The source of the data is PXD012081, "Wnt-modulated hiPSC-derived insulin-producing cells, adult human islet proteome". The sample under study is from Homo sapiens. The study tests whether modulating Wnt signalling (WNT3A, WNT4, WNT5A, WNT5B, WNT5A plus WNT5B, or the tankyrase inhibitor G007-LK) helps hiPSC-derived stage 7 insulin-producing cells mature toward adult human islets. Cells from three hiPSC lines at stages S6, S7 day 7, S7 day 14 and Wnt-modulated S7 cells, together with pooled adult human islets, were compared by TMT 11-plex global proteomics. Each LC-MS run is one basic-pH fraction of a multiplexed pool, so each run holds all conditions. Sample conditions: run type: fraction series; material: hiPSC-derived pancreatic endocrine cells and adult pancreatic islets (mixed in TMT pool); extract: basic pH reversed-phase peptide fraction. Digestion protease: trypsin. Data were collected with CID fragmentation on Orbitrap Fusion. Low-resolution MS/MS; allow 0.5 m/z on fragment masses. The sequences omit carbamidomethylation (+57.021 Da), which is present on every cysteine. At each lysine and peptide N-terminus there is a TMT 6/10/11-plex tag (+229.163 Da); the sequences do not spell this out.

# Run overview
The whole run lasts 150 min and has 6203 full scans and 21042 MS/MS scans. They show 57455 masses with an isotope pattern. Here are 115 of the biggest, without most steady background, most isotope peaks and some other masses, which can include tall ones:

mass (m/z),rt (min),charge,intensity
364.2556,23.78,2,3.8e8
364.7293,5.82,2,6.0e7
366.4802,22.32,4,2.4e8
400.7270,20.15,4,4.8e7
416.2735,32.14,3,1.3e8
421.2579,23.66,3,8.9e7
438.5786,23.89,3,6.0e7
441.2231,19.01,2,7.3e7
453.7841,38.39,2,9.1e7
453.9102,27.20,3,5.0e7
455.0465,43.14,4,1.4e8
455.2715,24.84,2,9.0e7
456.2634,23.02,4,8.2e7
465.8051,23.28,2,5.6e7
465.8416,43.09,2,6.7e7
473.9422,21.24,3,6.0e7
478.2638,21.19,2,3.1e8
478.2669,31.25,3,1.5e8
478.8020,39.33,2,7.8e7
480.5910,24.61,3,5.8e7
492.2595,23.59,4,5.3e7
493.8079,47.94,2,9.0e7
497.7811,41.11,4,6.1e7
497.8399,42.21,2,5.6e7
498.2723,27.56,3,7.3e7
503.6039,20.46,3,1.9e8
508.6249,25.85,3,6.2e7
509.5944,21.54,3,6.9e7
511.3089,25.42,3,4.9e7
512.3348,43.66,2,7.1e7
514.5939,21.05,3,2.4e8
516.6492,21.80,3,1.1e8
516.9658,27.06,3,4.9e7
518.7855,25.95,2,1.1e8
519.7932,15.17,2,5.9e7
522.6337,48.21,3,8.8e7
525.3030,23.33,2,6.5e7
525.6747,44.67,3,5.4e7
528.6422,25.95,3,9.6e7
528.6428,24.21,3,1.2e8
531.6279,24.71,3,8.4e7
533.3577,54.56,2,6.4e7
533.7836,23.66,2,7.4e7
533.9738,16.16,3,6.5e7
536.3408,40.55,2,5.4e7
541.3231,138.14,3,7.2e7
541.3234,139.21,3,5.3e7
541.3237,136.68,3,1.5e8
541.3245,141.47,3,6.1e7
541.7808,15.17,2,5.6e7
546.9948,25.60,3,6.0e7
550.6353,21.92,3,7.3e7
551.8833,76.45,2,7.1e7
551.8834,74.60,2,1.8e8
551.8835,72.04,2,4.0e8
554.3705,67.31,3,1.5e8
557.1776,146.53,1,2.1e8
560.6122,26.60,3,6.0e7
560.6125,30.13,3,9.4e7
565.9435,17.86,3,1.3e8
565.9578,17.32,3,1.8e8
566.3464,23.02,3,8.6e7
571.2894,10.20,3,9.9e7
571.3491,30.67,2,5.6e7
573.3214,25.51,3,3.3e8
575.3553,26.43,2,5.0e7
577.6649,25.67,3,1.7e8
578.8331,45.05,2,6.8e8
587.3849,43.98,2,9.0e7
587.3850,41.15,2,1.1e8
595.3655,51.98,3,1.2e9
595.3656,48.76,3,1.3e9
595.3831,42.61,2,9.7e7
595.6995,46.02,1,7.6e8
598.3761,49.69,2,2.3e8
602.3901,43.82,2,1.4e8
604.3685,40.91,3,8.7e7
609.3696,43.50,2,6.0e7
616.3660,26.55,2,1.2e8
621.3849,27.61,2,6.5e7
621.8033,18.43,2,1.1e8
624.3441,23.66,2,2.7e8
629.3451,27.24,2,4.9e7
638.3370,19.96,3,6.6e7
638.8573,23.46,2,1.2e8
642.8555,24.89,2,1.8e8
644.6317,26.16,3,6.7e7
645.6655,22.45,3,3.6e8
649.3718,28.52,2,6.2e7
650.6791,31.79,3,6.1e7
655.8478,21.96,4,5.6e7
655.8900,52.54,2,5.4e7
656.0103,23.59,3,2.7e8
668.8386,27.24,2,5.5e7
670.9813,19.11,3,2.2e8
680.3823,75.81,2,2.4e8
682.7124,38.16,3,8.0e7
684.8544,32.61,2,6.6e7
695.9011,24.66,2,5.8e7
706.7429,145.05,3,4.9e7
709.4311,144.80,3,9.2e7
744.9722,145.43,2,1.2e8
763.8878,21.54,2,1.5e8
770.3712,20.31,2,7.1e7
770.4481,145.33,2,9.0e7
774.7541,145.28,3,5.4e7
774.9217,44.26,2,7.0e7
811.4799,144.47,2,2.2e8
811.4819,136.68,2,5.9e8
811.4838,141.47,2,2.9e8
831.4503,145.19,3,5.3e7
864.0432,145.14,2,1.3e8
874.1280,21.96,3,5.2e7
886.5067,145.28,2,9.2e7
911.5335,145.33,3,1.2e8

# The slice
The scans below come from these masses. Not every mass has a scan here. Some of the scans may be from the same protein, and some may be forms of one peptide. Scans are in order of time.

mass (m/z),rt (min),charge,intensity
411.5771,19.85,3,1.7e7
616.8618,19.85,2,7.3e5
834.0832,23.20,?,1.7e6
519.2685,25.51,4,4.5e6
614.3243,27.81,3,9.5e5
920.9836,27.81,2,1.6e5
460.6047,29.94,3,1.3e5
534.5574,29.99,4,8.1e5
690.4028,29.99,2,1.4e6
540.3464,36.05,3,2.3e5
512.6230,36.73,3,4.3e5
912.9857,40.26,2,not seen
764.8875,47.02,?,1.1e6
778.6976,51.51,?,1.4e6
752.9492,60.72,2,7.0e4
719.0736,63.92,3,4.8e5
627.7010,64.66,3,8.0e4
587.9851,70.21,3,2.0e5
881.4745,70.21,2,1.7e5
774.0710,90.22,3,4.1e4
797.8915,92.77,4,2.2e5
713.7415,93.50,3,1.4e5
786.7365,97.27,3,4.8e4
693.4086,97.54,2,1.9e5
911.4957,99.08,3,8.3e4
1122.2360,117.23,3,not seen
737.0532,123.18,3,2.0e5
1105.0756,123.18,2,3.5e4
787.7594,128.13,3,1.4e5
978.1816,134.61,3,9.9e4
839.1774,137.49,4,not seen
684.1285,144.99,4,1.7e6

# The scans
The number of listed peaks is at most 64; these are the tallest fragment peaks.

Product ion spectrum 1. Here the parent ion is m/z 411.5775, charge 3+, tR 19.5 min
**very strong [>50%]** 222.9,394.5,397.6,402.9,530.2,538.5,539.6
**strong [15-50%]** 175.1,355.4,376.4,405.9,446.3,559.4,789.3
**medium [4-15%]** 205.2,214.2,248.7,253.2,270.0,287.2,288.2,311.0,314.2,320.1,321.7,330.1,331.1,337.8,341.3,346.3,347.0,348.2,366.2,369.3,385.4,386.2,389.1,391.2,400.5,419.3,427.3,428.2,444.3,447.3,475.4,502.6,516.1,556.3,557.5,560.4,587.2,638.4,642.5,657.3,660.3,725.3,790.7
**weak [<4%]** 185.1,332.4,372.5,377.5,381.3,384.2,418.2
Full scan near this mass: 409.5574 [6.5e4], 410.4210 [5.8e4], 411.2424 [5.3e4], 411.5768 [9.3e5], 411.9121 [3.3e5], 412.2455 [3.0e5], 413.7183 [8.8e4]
Candidate: SEITELRR (0.90)
Fragment annotation: y3^2 = 222.9 | y6^2 = 394.5 | b7^2 = 530.2 | b2 = 446.3 | prec-18^3 = 405.9 | b5 = 789.3 | y1 = 175.1 | b3 = 559.4 | b2 13C = 447.3 | y4-17 = 556.3 | y2 or b4^2 = 331.1 | y3-17 = 427.3 | b4 = 660.3 | y5^2 = 337.8 | b3 13C = 560.4 | y3 = 444.3 | y4^2 = 287.2 | a2 = 418.2

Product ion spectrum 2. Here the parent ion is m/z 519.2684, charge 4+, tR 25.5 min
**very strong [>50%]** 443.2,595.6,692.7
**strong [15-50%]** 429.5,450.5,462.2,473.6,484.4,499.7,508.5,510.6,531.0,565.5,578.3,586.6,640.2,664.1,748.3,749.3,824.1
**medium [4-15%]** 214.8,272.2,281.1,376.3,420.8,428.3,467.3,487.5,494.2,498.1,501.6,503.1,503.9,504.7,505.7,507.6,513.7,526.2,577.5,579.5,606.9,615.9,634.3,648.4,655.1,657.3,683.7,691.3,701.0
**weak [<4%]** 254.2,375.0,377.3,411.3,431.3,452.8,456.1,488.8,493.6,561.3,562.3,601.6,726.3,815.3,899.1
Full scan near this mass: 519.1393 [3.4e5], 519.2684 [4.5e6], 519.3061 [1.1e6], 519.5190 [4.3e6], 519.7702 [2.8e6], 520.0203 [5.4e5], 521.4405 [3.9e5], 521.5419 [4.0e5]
Candidate: YGQLGHEDTTSLDRPR (0.99)
Source protein: RCC1 domain-containing protein 1 (RCCD1, A6NED2)
Fragment annotation: b6^2 or y11^3 = 443.2 | y10^2 = 595.6 | y12^2 = 692.7 | y11^2 = 664.1 | b3 = 578.3 | y8^2 = 473.6 | b5 = 748.3 | y12^3 = 462.2 | y9^2 = 531.0 | y13^3 = 499.7 | b13^2 = 824.1 | b8^2 = 565.5 | b7^2 = 507.6 | b3 13C = 579.5 | y3^2 = 214.8 | b4 = 691.3 | y3 = 428.3 | b9^2 = 615.9 | y4-17 = 526.2

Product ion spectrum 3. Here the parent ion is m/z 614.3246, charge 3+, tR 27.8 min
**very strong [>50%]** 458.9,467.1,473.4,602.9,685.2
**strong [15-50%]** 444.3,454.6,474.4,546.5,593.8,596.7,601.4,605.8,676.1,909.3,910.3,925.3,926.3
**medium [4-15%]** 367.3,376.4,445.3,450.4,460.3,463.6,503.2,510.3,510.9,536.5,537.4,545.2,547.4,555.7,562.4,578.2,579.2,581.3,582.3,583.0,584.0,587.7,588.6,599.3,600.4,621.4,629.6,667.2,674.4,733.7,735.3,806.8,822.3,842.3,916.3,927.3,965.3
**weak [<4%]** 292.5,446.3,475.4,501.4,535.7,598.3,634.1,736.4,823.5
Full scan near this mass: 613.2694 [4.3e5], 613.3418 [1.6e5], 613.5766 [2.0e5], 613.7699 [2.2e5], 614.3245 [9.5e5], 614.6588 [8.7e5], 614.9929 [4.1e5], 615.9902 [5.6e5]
Candidate: VTSSMSSPSM(ox)QPK (0.95)
Source protein: Liprin-alpha-1 (PPFIA1, Q13136)
Fragment annotation: y2 = 473.4 | y6^2 = 467.1 | b11^2 = 685.2 | b7 = 909.3 | y2 13C = 474.4 | y3 = 601.4 | b7 13C = 910.3 | b5 = 735.3 | y1 = 376.4 | y7^2 = 510.3 | b5 13C = 736.4

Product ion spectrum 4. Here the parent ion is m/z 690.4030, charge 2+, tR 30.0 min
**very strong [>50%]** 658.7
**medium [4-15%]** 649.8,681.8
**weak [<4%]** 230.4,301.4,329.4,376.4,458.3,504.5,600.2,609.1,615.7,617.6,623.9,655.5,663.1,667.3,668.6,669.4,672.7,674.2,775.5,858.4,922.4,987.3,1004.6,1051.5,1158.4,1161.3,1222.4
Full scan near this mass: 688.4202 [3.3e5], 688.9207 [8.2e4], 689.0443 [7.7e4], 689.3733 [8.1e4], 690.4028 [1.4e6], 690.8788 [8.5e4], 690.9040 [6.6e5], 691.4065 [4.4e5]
Candidate: VEM(ox)SALQK (0.90)
Source protein: Chromodomain-helicase-DNA-binding protein 2 (CHD2, O14647)
Fragment annotation: y1 = 376.4 | b2 = 458.3

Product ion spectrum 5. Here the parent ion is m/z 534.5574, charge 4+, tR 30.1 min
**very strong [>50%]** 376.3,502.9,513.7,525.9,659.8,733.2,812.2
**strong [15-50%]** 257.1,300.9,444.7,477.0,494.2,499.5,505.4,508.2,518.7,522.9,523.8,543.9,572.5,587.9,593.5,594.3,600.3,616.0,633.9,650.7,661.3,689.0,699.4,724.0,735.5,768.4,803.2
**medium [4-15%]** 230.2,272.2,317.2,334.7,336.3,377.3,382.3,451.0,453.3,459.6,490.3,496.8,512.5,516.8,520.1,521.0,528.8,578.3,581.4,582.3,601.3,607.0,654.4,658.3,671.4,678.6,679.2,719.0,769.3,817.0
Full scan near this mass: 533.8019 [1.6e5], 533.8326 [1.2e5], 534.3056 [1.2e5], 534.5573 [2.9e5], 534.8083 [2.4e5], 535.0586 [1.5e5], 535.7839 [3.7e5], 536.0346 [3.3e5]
Candidate: ALEKNESSFASHK (0.99)
Source protein: Regulator of microtubule dynamics protein 1 (RMDN1, Q96DB5)
Fragment annotation: b8^2 = 659.8 | y1 = 376.3 | b11^2 = 812.2 | b9^2 = 733.2 | b10^2 = 768.4 | y3 = 600.3 | b5^2 = 508.2 | b6^2 = 572.5 | b7^2 = 616.0 | y4 = 671.4 | y1 13C = 377.3 | y6^2 = 453.3 | b4^2 = 451.0 | y3 13C = 601.3 | y7^2 = 496.8

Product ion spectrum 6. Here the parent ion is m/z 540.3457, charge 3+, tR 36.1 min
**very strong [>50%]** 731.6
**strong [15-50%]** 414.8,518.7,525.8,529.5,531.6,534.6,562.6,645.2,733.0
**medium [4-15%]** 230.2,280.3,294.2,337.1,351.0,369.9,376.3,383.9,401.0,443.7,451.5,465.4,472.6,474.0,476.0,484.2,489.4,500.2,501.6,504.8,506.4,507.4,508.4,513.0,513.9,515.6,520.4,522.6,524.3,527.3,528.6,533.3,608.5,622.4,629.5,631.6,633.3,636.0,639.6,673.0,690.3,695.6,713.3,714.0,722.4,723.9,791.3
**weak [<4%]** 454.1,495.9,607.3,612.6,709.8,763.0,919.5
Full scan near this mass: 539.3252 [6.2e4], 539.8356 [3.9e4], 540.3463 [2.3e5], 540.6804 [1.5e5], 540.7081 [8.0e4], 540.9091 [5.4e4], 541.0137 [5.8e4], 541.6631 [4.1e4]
Candidate: KIQTQWK (0.99)
Source protein: N-acetylated-alpha-linked acidic dipeptidase 2 (NAALAD2, Q9Y3Q0)
Fragment annotation: prec-18^3 = 534.6 | b3^2 = 414.8 | b5^2 = 529.5 | y2 = 562.6 | y1 = 376.3 | b6^2 = 622.4 | b4^2 = 465.4 | b2^2 = 351.0 | y4 = 791.3 | y3 = 690.3 | y5 = 919.5

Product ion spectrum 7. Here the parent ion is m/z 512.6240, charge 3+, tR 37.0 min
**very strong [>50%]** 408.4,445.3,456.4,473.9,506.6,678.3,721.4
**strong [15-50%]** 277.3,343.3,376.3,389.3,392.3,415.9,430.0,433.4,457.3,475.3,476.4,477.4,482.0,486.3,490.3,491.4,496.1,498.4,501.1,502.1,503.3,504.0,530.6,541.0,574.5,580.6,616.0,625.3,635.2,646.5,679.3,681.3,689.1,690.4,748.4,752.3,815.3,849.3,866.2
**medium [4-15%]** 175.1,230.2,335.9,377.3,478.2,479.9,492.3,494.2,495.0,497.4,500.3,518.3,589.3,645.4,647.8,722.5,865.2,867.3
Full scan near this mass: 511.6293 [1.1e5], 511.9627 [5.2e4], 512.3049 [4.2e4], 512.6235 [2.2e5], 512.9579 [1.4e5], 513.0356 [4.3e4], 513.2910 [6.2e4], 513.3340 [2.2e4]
Candidate: LLPPAHCETLR (0.99)
Source protein: N-chimaerin (CHN1, P15882)
Fragment annotation: y6^2 = 408.4 | y5 = 678.3 | b5 = 721.4 | b2 = 456.4 | prec-18^3 = 506.6 | b6^2 = 430.0 | b9^2 = 625.3 | y3 = 389.3 | y9^2 = 541.0 | y6 = 815.3 | b10^2 = 681.3 | b9-18^2 = 616.0 | y5 13C = 679.3 | b2 13C = 457.3 | b1 = 343.3 | b8^2 = 574.5 | b5 13C = 722.5 | y4-18 = 500.3 | y1 = 175.1 | y4 = 518.3

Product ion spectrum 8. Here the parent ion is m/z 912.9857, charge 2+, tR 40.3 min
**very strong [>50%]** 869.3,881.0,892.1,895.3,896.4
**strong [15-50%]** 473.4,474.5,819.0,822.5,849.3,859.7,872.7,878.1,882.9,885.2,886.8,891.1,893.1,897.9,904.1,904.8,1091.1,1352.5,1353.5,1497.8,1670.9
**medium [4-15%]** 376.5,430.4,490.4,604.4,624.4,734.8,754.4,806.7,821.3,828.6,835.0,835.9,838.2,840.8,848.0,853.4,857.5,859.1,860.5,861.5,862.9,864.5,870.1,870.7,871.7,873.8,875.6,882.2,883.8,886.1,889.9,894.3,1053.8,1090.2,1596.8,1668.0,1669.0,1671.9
Candidate: VTSSMSSPSMQPK (0.90)
Source protein: Liprin-alpha-1 (PPFIA1, Q13136)
Fragment annotation: y2 = 473.4 | b6 = 822.5 | prec-18^2 = 904.1 | b11 = 1352.5 | y2 13C = 474.5 | b4 = 604.4 | b2 = 430.4 | y1 = 376.5

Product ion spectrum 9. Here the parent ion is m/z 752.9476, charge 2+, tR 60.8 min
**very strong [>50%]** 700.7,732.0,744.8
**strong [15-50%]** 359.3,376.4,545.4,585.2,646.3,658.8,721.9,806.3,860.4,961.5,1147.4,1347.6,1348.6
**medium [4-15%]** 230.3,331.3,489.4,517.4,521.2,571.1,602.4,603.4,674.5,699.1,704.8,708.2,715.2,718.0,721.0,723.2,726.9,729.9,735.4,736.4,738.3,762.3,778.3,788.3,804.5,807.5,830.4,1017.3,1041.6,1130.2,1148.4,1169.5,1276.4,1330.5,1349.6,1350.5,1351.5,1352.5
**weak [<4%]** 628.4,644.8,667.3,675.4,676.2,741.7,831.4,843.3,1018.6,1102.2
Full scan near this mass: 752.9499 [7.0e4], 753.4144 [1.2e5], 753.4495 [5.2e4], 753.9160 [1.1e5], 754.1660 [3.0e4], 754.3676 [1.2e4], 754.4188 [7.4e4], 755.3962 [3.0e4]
Candidate: none found

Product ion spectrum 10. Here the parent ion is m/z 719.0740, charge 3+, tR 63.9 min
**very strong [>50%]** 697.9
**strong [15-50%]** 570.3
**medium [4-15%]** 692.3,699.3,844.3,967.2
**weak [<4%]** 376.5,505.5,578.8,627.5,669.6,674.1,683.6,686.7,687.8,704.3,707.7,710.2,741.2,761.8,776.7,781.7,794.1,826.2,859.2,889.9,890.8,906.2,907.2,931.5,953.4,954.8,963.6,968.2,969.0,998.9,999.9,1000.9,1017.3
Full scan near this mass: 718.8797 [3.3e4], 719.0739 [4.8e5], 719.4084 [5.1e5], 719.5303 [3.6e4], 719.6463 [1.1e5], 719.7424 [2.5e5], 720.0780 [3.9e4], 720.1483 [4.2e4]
Candidate: M(ox)QVANIDKFEEK (0.99)
Source protein: Mitochondrial inner membrane m-AAA protease component paraplegin (SPG7, Q9UQ90)
Fragment annotation: y5^2 = 570.3

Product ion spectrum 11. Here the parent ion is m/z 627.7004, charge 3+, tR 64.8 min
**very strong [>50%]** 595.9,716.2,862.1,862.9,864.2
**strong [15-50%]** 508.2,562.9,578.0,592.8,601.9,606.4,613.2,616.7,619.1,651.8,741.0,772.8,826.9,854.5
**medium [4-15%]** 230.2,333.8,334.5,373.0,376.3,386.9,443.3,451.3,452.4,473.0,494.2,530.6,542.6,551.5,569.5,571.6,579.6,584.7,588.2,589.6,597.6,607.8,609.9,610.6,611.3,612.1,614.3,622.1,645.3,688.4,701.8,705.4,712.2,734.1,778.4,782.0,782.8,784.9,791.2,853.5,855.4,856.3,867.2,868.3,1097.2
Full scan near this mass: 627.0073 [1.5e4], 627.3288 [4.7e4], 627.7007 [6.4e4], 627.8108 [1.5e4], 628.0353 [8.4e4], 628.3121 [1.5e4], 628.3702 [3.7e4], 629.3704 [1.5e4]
Candidate: ANKLESTVEIYR (0.99)
Source protein: Protein Hook homolog 1 (HOOK1, Q9UJC3)
Fragment annotation: b9^2 = 716.2 | b10^2 = 772.8 | b7-18^2 = 592.8 | b5^2 = 508.2 | b7^2 = 601.9 | b11^2 = 854.5 | b8^2 = 651.8 | prec-18^3 = 622.1 | y3 = 451.3 | b6-18^2 = 542.6 | y11^2 = 791.2 | b6^2 = 551.5 | b3^2 = 386.9 | y10^2 = 734.1 | b4^2 = 443.3 | y3 13C = 452.4

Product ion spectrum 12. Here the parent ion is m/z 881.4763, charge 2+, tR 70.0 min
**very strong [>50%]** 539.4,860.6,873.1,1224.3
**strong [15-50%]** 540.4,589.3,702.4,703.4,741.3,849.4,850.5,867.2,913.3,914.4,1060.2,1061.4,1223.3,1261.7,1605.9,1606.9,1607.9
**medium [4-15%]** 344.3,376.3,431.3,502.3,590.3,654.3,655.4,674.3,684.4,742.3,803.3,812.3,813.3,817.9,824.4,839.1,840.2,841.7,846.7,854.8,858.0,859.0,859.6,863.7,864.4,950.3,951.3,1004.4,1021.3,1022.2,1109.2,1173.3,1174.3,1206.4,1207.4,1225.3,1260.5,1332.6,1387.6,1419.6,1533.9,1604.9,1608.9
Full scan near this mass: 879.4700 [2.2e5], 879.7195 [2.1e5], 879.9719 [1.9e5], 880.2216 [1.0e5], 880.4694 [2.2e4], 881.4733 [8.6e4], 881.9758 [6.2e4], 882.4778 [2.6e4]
Candidate: NSASLFTASDYK (0.99)
Source protein: Mortality factor 4-like protein 2 (MORF4L2, Q15014)
Fragment annotation: y2 = 539.4 | y2 13C = 540.4 | b6 = 849.4 | y6 = 913.3 | b5 = 702.4 | b4 = 589.3 | y4 = 741.3 | b3 = 502.3 | y1 = 376.3 | b7 = 950.3 | y5 = 812.3 | b2 = 431.3 | b1 = 344.3 | b5-18 = 684.4 | b8-17 = 1004.4 | a5 = 674.3 | b4 13C = 590.3 | y3 = 654.3

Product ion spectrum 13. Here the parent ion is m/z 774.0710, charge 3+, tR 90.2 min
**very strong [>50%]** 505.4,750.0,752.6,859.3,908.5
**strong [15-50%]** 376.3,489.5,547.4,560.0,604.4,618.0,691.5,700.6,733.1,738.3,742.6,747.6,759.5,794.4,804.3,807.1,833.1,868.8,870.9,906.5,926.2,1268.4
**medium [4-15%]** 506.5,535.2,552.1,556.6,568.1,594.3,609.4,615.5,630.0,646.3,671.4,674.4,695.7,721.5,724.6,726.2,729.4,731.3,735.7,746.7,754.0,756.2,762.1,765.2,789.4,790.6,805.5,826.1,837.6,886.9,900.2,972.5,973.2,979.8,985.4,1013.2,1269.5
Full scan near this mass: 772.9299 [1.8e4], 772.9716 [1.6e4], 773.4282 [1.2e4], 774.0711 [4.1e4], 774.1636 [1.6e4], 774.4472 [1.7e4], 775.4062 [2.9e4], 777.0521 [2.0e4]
Candidate: ASIGYTYEDSTVAEVEK (0.99)
Source protein: CLK4-associating serine/arginine rich protein (CLASRP, Q8N2M8)
Fragment annotation: y11^2 = 750.0 | b15^2 = 908.5 | y2 = 505.4 | b14^2 = 859.3 | y1 = 376.3 | y5 = 804.3 | b13^2 or a6 = 794.4 | y3 = 604.4 | b11-18^2 = 700.6 | b5 = 721.5 | b16^2 = 973.2 | y5 13C = 805.5 | y2 13C = 506.5 | b7 = 985.4 | b9^2 = 615.5

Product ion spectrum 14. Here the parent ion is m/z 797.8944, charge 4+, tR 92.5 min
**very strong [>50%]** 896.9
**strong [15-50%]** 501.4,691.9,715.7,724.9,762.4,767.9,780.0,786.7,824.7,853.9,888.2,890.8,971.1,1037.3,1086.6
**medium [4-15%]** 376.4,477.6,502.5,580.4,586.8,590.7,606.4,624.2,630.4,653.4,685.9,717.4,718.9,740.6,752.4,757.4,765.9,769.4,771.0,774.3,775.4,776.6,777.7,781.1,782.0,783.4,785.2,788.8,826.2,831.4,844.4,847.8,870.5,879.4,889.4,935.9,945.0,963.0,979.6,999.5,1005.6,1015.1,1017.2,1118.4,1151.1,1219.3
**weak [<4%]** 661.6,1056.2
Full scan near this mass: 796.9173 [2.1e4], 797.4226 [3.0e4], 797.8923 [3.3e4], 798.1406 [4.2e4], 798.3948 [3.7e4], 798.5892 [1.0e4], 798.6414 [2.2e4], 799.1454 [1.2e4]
Candidate: no confident match

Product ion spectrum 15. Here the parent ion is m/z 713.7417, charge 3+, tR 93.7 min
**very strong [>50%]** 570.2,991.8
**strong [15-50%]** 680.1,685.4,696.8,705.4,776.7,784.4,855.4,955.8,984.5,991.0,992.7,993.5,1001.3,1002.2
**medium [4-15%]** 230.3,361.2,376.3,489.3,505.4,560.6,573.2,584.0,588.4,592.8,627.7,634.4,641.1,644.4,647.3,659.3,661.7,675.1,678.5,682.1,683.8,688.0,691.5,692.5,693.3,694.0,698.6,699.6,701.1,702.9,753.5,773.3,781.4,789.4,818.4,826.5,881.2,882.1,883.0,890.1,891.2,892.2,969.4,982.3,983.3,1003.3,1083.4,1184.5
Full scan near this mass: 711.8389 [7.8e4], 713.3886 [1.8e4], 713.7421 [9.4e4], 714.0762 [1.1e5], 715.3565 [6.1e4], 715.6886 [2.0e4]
Candidate: MQVANIDKFEEK (0.99)
Source protein: Mitochondrial inner membrane m-AAA protease component paraplegin (SPG7, Q9UQ90)
Fragment annotation: y5^2 or b3-18 = 570.2 | b8^2 = 680.1 | y9^2 = 776.7 | y10^2 = 826.5 | b10^2 = 818.4 | y11^2 = 890.1 | y7^2 = 683.8 | y6^2 = 627.7 | y1 = 376.3 | y2 = 505.4 | b2 = 489.3 | y3 = 634.4 | b9^2 = 753.5 | y11-18^2 = 881.2 | y4 = 781.4 | b3 = 588.4 | b4 = 659.3 | b1 = 361.2 | b5 = 773.3

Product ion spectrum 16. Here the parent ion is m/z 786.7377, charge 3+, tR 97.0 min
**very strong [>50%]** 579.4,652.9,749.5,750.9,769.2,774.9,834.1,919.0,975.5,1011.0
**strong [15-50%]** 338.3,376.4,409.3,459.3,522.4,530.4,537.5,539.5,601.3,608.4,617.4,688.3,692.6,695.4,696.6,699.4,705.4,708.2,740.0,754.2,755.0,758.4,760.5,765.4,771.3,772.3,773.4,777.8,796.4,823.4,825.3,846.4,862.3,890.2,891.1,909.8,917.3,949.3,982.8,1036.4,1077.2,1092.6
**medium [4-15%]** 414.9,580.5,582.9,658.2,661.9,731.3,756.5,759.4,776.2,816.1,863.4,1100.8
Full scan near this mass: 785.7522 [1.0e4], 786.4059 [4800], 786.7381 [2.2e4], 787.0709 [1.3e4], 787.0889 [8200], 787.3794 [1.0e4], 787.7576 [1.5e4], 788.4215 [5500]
Candidate: SNVASSAACSSASSLGLGLAYR (0.99)
Source protein: Alpha-internexin (INA, Q16352)
Fragment annotation: y7 = 749.5 | y5 = 579.4 | b18^2 = 919.0 | b20^2 = 1011.0 | b16^2 = 834.1 | b12-18^2 = 652.9 | b19^2 = 975.5 | y4 = 522.4 | y6 = 692.6 | y3 = 409.3 | b21^2 = 1092.6 | y2 = 338.3 | b7 = 846.4 | b13^2 = 705.4 | b4 = 601.3 | b3 = 530.4 | b6-17 = 758.4 | b5 = 688.3 | y5 13C = 580.5 | b12^2 = 661.9

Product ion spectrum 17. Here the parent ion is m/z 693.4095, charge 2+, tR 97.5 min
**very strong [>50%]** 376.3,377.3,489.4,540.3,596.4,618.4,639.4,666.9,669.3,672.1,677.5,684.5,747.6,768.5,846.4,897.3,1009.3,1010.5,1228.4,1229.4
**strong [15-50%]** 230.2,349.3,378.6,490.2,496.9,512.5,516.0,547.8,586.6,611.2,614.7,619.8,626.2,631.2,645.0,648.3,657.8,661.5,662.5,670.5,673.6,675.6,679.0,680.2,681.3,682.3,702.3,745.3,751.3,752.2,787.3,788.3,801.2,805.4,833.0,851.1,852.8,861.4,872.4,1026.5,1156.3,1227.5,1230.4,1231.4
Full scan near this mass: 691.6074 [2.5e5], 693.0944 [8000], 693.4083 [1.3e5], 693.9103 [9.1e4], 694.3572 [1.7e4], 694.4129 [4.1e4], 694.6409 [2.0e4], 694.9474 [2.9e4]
Candidate: FYVEELK (0.99)
Source protein: Pre-mRNA-processing factor 40 homolog B (PRPF40B, Q6NWY9)
Fragment annotation: b5 = 897.3 | y6 = 1009.3 | y4 = 747.6 | b2 = 540.3 | y1 = 376.3 | b3 = 639.4 | prec-18^2 = 684.5 | y5 = 846.4 | b4 = 768.5 | y2 = 489.4 | y3 = 618.4 | a1 = 349.3 | a3 = 611.2 | y2 13C = 490.2

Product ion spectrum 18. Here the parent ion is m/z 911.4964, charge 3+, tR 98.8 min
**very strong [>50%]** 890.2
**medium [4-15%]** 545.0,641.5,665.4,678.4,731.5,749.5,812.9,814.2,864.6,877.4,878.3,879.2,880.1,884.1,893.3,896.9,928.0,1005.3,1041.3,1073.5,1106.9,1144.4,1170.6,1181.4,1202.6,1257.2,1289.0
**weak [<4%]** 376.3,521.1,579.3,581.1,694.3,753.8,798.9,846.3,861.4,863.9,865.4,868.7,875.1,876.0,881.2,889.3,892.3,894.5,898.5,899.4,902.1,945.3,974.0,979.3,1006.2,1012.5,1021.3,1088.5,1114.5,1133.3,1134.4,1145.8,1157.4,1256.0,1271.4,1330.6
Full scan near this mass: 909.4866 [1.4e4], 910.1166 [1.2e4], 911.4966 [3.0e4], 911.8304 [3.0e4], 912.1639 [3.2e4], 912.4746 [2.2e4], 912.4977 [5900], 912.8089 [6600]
Candidate: VLSTTKPFEYETPEM(ox)EK (0.99)
Source protein: Gamma-interferon-inducible protein 16 (IFI16, Q16666)
Fragment annotation: b11^2 = 877.4 | b5 or b9^2 = 731.5 | b12^2 = 928.0 | b10^2 = 812.9 | y1 = 376.3

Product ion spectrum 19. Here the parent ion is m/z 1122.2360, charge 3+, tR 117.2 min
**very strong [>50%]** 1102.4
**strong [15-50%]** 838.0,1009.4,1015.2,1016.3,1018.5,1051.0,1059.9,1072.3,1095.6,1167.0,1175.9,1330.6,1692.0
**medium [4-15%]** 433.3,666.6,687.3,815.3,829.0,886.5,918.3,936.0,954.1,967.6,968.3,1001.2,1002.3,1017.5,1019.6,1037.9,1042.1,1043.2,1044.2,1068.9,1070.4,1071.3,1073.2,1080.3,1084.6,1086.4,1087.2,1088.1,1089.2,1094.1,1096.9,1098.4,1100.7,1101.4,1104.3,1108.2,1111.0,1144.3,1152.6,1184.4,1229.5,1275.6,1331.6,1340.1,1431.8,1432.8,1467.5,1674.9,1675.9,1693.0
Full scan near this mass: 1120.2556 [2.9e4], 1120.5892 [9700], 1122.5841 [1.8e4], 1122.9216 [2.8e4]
Candidate: KLADNTDDETLTEEWTLDQPVSQTR selected as M+1 (0.45); else KLADN(deam)TDDETLTEEWTLDQPVSQTR (0.25)
Source protein: Bridge-like lipid transfer protein family member 1 (BLTP1, Q2LD37), if the peptide is right
Fragment annotation (top candidate): b11^2 = 838.0 | y11 = 1330.6 | b11 = 1674.9 | b6-17 = 1084.6 | y7 = 815.3 | b4 = 886.5 | b11 13C = 1675.9 | y6 = 687.3

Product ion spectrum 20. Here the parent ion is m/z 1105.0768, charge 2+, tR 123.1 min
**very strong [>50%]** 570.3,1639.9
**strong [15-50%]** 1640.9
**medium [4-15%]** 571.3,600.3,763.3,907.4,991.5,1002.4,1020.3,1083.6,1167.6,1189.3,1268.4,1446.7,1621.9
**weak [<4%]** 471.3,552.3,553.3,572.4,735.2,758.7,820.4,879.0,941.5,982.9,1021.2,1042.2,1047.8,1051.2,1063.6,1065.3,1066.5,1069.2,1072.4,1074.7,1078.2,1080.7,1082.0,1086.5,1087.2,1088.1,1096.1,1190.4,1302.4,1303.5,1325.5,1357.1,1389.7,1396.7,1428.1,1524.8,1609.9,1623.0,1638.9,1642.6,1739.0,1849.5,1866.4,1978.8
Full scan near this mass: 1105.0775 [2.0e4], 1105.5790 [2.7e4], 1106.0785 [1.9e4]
Candidate: LQEYGSIFTGAQDPGLQR (0.99)
Source protein: WASH complex subunit 1 (WASHC1, A8K0Z3) (or a close relative)
Fragment annotation: b13 = 1639.9 | y5 = 570.3 | b13 13C = 1640.9 | y5 13C = 571.3 | b7 = 1020.3 | b8 = 1167.6 | b3 = 600.3 | b6 = 907.4 | y14 = 1446.7 | b7-18 = 1002.4 | b9 = 1268.4 | b13-18 = 1621.9 | b4 = 763.3 | y15 = 1609.9 | b11 = 1396.7 | y9 = 941.5 | y5-17 = 553.3 | b12 = 1524.8 | b13-18 13C = 1623.0 | b5 = 820.4 | y16 = 1739.0 | b7 13C = 1021.2

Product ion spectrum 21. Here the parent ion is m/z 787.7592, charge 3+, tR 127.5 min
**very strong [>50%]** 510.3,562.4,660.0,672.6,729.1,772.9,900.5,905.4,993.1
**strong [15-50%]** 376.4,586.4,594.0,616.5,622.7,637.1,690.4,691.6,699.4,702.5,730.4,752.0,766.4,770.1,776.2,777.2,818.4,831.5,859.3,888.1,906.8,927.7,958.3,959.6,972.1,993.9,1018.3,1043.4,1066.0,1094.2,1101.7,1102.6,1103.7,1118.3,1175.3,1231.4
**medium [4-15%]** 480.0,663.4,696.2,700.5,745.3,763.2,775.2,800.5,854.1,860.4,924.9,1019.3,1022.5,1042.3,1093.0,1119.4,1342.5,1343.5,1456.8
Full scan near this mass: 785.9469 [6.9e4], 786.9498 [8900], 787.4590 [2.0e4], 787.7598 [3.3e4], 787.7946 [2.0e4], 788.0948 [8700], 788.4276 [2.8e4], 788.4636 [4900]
Candidate: SGGLSVEVCGPALSQQWK (0.99)
Source protein: Polypeptide N-acetylgalactosaminyltransferase 2 (GALNT2, Q10471)
Fragment annotation: b12^2 = 672.6 | b13^2 = 729.1 | y5 = 905.4 | b16^2 = 900.5 | y2 = 562.4 | y1 = 376.4 | b17^2 = 993.9 | b8 = 958.3 | y9^2 = 622.7 | y3 = 690.4 | y8^2 = 594.0 | y10^2 = 702.5 | b9 = 1118.3 | y4 = 818.4 | b7 = 859.3 | b10 = 1175.3 | y11^2 = 752.0 | b11^2 = 637.1 | b6 = 730.4 | y6 = 1018.3 | b12 = 1343.5 | b9 13C = 1119.4 | y4-18 = 800.5 | b7 13C = 860.4 | b13 = 1456.8 | b12-18^2 = 663.4 | y6 13C = 1019.3

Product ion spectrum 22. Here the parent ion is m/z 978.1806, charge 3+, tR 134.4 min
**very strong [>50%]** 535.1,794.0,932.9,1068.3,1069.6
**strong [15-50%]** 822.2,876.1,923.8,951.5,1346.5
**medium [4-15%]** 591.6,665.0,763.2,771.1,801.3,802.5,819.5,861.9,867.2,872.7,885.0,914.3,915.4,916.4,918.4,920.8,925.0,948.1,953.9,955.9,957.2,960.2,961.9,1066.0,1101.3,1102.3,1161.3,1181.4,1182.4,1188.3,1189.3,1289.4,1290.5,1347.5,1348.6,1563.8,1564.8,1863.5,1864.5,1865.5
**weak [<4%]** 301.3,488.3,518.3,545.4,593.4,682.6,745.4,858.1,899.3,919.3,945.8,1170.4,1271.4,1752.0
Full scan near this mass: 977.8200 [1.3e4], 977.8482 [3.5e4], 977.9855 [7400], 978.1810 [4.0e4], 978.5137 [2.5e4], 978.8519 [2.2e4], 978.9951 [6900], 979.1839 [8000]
Candidate: APFNQEGQSTGPPPLIPGLGQQ(deam)GAQGR (0.45); else APFNQEGQSTGPPPLIPGLGQ(deam)QGAQGR (0.40); else APFNQEGQSTGPPPLIPGLGQQGAQ(deam)GR (0.10)
Source protein: pre-mRNA 3' end processing protein WDR33 (WDR33, Q9C0J8)
Fragment annotation (top candidate): b16^2 = 932.9 | y11^2 = 535.1 | y16^2 = 794.0 | b15^2 = 876.1 | y17^2 = 822.2 | b16-18^2 or b16-17^2 = 923.8 | b11 = 1346.5 | b11 13C = 1347.5 | b8 = 1101.3 | b10 = 1289.4 | y12^2 = 591.6 | b6 or y19^2 = 916.4 | b10 13C = 1290.5 | b8 13C = 1102.3 | b9 = 1188.3 | b14^2 = 819.5 | b9 13C = 1189.3 | b19^2 = 1066.0 | y5 = 488.3 | b6-17 = 899.3 | b9-18 = 1170.4

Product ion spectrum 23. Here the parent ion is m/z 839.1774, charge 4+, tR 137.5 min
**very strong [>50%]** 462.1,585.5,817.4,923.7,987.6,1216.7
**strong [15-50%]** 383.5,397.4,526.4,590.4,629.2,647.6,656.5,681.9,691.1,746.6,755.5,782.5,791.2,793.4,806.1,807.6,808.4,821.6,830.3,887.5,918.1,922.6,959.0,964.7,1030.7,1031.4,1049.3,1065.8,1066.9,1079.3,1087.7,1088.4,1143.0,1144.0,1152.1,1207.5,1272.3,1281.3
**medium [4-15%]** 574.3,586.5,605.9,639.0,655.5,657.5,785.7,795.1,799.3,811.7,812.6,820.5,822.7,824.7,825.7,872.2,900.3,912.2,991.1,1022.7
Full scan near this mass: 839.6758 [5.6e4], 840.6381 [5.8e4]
Candidate: LLEAHEEQNSEAYTEAVKEFDSISR (0.99)
Source protein: Beta-soluble NSF attachment protein (NAPB, Q9H115)
Fragment annotation: y4 or b6^2 = 462.1 | b3 = 585.5 | y15^2 or b15^2 = 987.6 | y19^2 = 1216.7 | b4 = 656.5 | b12^2 = 791.2 | y13^2 = 887.5 | y16^2 = 1031.4 | y18^2 = 1152.1 | b9^2 = 647.6 | y20^2 = 1281.3 | b7^2 = 526.4 | b10^2 or y10^2 = 691.1 | y12^2 = 806.1 | y17^2 = 1088.4 | b8^2 = 590.4 | b6 = 922.6 | b11^2 or y11^2 = 755.5 | b5 = 793.4 | b5^2 = 397.4 | y19^3 = 811.7 | y21^3 = 900.3 | y9^2 = 655.5 | b4 13C = 657.5 | y8^2 = 605.9 | b3 13C = 586.5

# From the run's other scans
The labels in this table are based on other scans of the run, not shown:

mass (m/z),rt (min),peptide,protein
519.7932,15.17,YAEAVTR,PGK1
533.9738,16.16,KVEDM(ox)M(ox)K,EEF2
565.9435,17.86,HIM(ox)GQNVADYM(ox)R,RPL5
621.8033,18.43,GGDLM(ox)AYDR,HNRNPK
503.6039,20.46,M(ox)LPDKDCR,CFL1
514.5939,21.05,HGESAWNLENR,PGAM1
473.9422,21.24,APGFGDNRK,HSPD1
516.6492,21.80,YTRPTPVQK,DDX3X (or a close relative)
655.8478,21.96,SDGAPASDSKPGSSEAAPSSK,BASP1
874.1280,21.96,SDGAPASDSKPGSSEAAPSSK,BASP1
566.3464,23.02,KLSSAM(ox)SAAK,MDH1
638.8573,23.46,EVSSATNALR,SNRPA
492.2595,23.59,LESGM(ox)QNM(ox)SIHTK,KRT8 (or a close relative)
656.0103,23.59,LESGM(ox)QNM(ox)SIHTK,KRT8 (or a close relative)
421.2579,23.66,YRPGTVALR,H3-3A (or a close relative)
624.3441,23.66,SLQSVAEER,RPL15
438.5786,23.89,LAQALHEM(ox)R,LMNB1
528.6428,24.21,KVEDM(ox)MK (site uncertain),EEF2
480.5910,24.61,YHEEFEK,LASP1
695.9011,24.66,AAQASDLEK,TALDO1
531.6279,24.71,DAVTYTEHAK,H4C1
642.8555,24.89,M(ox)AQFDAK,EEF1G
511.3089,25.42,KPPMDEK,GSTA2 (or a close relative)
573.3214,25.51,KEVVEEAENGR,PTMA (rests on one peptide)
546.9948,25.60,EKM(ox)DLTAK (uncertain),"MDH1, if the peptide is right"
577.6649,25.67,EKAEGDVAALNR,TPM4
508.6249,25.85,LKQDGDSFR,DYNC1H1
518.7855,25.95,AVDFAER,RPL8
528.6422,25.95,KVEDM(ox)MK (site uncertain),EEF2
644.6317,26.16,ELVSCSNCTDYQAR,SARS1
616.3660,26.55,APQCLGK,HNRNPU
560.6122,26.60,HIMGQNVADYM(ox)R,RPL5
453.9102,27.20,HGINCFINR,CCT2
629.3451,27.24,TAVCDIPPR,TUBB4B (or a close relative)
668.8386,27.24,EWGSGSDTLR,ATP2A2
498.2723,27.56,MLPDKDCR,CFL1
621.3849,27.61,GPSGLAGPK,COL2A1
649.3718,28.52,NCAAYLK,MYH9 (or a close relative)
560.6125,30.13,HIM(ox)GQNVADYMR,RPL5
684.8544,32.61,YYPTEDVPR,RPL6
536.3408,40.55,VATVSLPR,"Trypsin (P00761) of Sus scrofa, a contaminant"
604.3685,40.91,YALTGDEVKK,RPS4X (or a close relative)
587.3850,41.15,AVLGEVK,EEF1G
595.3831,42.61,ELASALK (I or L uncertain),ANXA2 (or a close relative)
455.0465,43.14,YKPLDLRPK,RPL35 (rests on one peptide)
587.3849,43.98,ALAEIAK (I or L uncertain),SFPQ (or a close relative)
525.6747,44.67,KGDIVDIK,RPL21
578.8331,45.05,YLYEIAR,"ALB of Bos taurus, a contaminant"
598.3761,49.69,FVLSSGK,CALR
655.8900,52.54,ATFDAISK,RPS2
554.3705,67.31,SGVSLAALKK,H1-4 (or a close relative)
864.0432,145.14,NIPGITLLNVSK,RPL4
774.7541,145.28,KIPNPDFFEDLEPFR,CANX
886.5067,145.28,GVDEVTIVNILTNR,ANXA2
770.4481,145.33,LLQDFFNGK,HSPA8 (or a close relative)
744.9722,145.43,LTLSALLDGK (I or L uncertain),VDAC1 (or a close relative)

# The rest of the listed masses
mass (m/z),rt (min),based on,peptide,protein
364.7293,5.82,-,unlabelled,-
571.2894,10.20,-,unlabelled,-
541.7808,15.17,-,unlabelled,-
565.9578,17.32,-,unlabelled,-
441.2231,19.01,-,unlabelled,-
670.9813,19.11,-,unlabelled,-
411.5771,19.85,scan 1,SEITELRR,-
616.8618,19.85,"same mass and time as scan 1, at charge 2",SEITELRR,-
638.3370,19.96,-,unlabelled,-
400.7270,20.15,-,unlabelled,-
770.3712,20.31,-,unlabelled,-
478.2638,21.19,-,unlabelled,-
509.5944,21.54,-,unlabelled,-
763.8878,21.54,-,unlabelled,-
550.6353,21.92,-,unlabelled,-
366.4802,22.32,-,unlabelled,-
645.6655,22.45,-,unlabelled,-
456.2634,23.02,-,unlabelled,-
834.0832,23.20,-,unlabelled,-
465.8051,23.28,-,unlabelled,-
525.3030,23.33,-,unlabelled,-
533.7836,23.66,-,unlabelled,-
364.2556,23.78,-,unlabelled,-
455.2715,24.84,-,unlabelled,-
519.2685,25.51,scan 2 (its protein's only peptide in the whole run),YGQLGHEDTTSLDRPR,RCCD1 (rests on one peptide)
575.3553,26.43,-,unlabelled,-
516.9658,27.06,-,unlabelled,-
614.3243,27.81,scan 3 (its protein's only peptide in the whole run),VTSSMSSPSM(ox)QPK,PPFIA1 (rests on one peptide)
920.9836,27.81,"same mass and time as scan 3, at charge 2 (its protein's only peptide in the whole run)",VTSSMSSPSM(ox)QPK,PPFIA1 (rests on one peptide)
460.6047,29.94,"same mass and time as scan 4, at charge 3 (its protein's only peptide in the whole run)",VEM(ox)SALQK,CHD2 (rests on one peptide)
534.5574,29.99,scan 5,ALEKNESSFASHK,RMDN1
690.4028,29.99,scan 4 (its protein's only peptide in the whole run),VEM(ox)SALQK,CHD2 (rests on one peptide)
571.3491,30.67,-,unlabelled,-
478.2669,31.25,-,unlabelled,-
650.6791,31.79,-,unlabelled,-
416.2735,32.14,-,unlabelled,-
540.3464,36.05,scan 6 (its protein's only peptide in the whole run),KIQTQWK,NAALAD2 (rests on one peptide)
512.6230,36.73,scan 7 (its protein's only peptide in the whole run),LLPPAHCETLR,CHN1 (rests on one peptide)
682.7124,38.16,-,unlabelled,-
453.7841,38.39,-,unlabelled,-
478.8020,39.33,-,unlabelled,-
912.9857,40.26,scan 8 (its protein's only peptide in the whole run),VTSSMSSPSMQPK,PPFIA1 (rests on one peptide)
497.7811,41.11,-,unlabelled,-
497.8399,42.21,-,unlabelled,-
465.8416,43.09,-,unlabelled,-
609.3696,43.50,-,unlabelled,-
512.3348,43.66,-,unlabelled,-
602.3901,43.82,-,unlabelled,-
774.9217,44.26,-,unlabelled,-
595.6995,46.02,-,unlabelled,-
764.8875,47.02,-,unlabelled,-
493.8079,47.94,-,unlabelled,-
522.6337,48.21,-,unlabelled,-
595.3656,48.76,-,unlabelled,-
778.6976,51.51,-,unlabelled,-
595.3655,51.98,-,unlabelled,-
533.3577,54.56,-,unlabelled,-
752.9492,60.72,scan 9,unlabelled,-
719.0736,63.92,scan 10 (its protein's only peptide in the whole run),M(ox)QVANIDKFEEK,SPG7 (rests on one peptide)
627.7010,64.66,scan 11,ANKLESTVEIYR,HOOK1
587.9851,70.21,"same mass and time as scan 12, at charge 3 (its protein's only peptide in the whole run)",NSASLFTASDYK,MORF4L2 (rests on one peptide)
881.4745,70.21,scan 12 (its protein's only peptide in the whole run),NSASLFTASDYK,MORF4L2 (rests on one peptide)
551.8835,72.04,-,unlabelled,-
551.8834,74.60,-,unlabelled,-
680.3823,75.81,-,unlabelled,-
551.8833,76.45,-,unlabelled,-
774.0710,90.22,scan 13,ASIGYTYEDSTVAEVEK,CLASRP
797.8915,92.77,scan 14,unlabelled,-
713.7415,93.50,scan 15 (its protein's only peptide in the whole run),MQVANIDKFEEK,SPG7 (rests on one peptide)
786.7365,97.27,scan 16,SNVASSAACSSASSLGLGLAYR,INA
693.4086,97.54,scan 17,FYVEELK,PRPF40B
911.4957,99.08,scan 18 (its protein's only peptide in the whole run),VLSTTKPFEYETPEM(ox)EK,IFI16 (rests on one peptide)
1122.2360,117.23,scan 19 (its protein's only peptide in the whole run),KLADNTDDETLTEEWTLDQPVSQTR selected as M+1 (only a guess),"BLTP1, if the peptide is right (rests on one peptide)"
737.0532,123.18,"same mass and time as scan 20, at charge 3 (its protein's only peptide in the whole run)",LQEYGSIFTGAQDPGLQR,WASHC1 (or a close relative) (rests on one peptide)
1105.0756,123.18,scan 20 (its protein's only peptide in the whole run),LQEYGSIFTGAQDPGLQR,WASHC1 (or a close relative) (rests on one peptide)
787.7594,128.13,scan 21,SGGLSVEVCGPALSQQWK,GALNT2
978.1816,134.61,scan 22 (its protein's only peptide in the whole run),APFNQEGQSTGPPPLIPGLGQQ(deam)GAQGR (site uncertain),WDR33 (rests on one peptide)
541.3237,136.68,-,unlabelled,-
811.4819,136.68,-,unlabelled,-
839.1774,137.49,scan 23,LLEAHEEQNSEAYTEAVKEFDSISR,NAPB
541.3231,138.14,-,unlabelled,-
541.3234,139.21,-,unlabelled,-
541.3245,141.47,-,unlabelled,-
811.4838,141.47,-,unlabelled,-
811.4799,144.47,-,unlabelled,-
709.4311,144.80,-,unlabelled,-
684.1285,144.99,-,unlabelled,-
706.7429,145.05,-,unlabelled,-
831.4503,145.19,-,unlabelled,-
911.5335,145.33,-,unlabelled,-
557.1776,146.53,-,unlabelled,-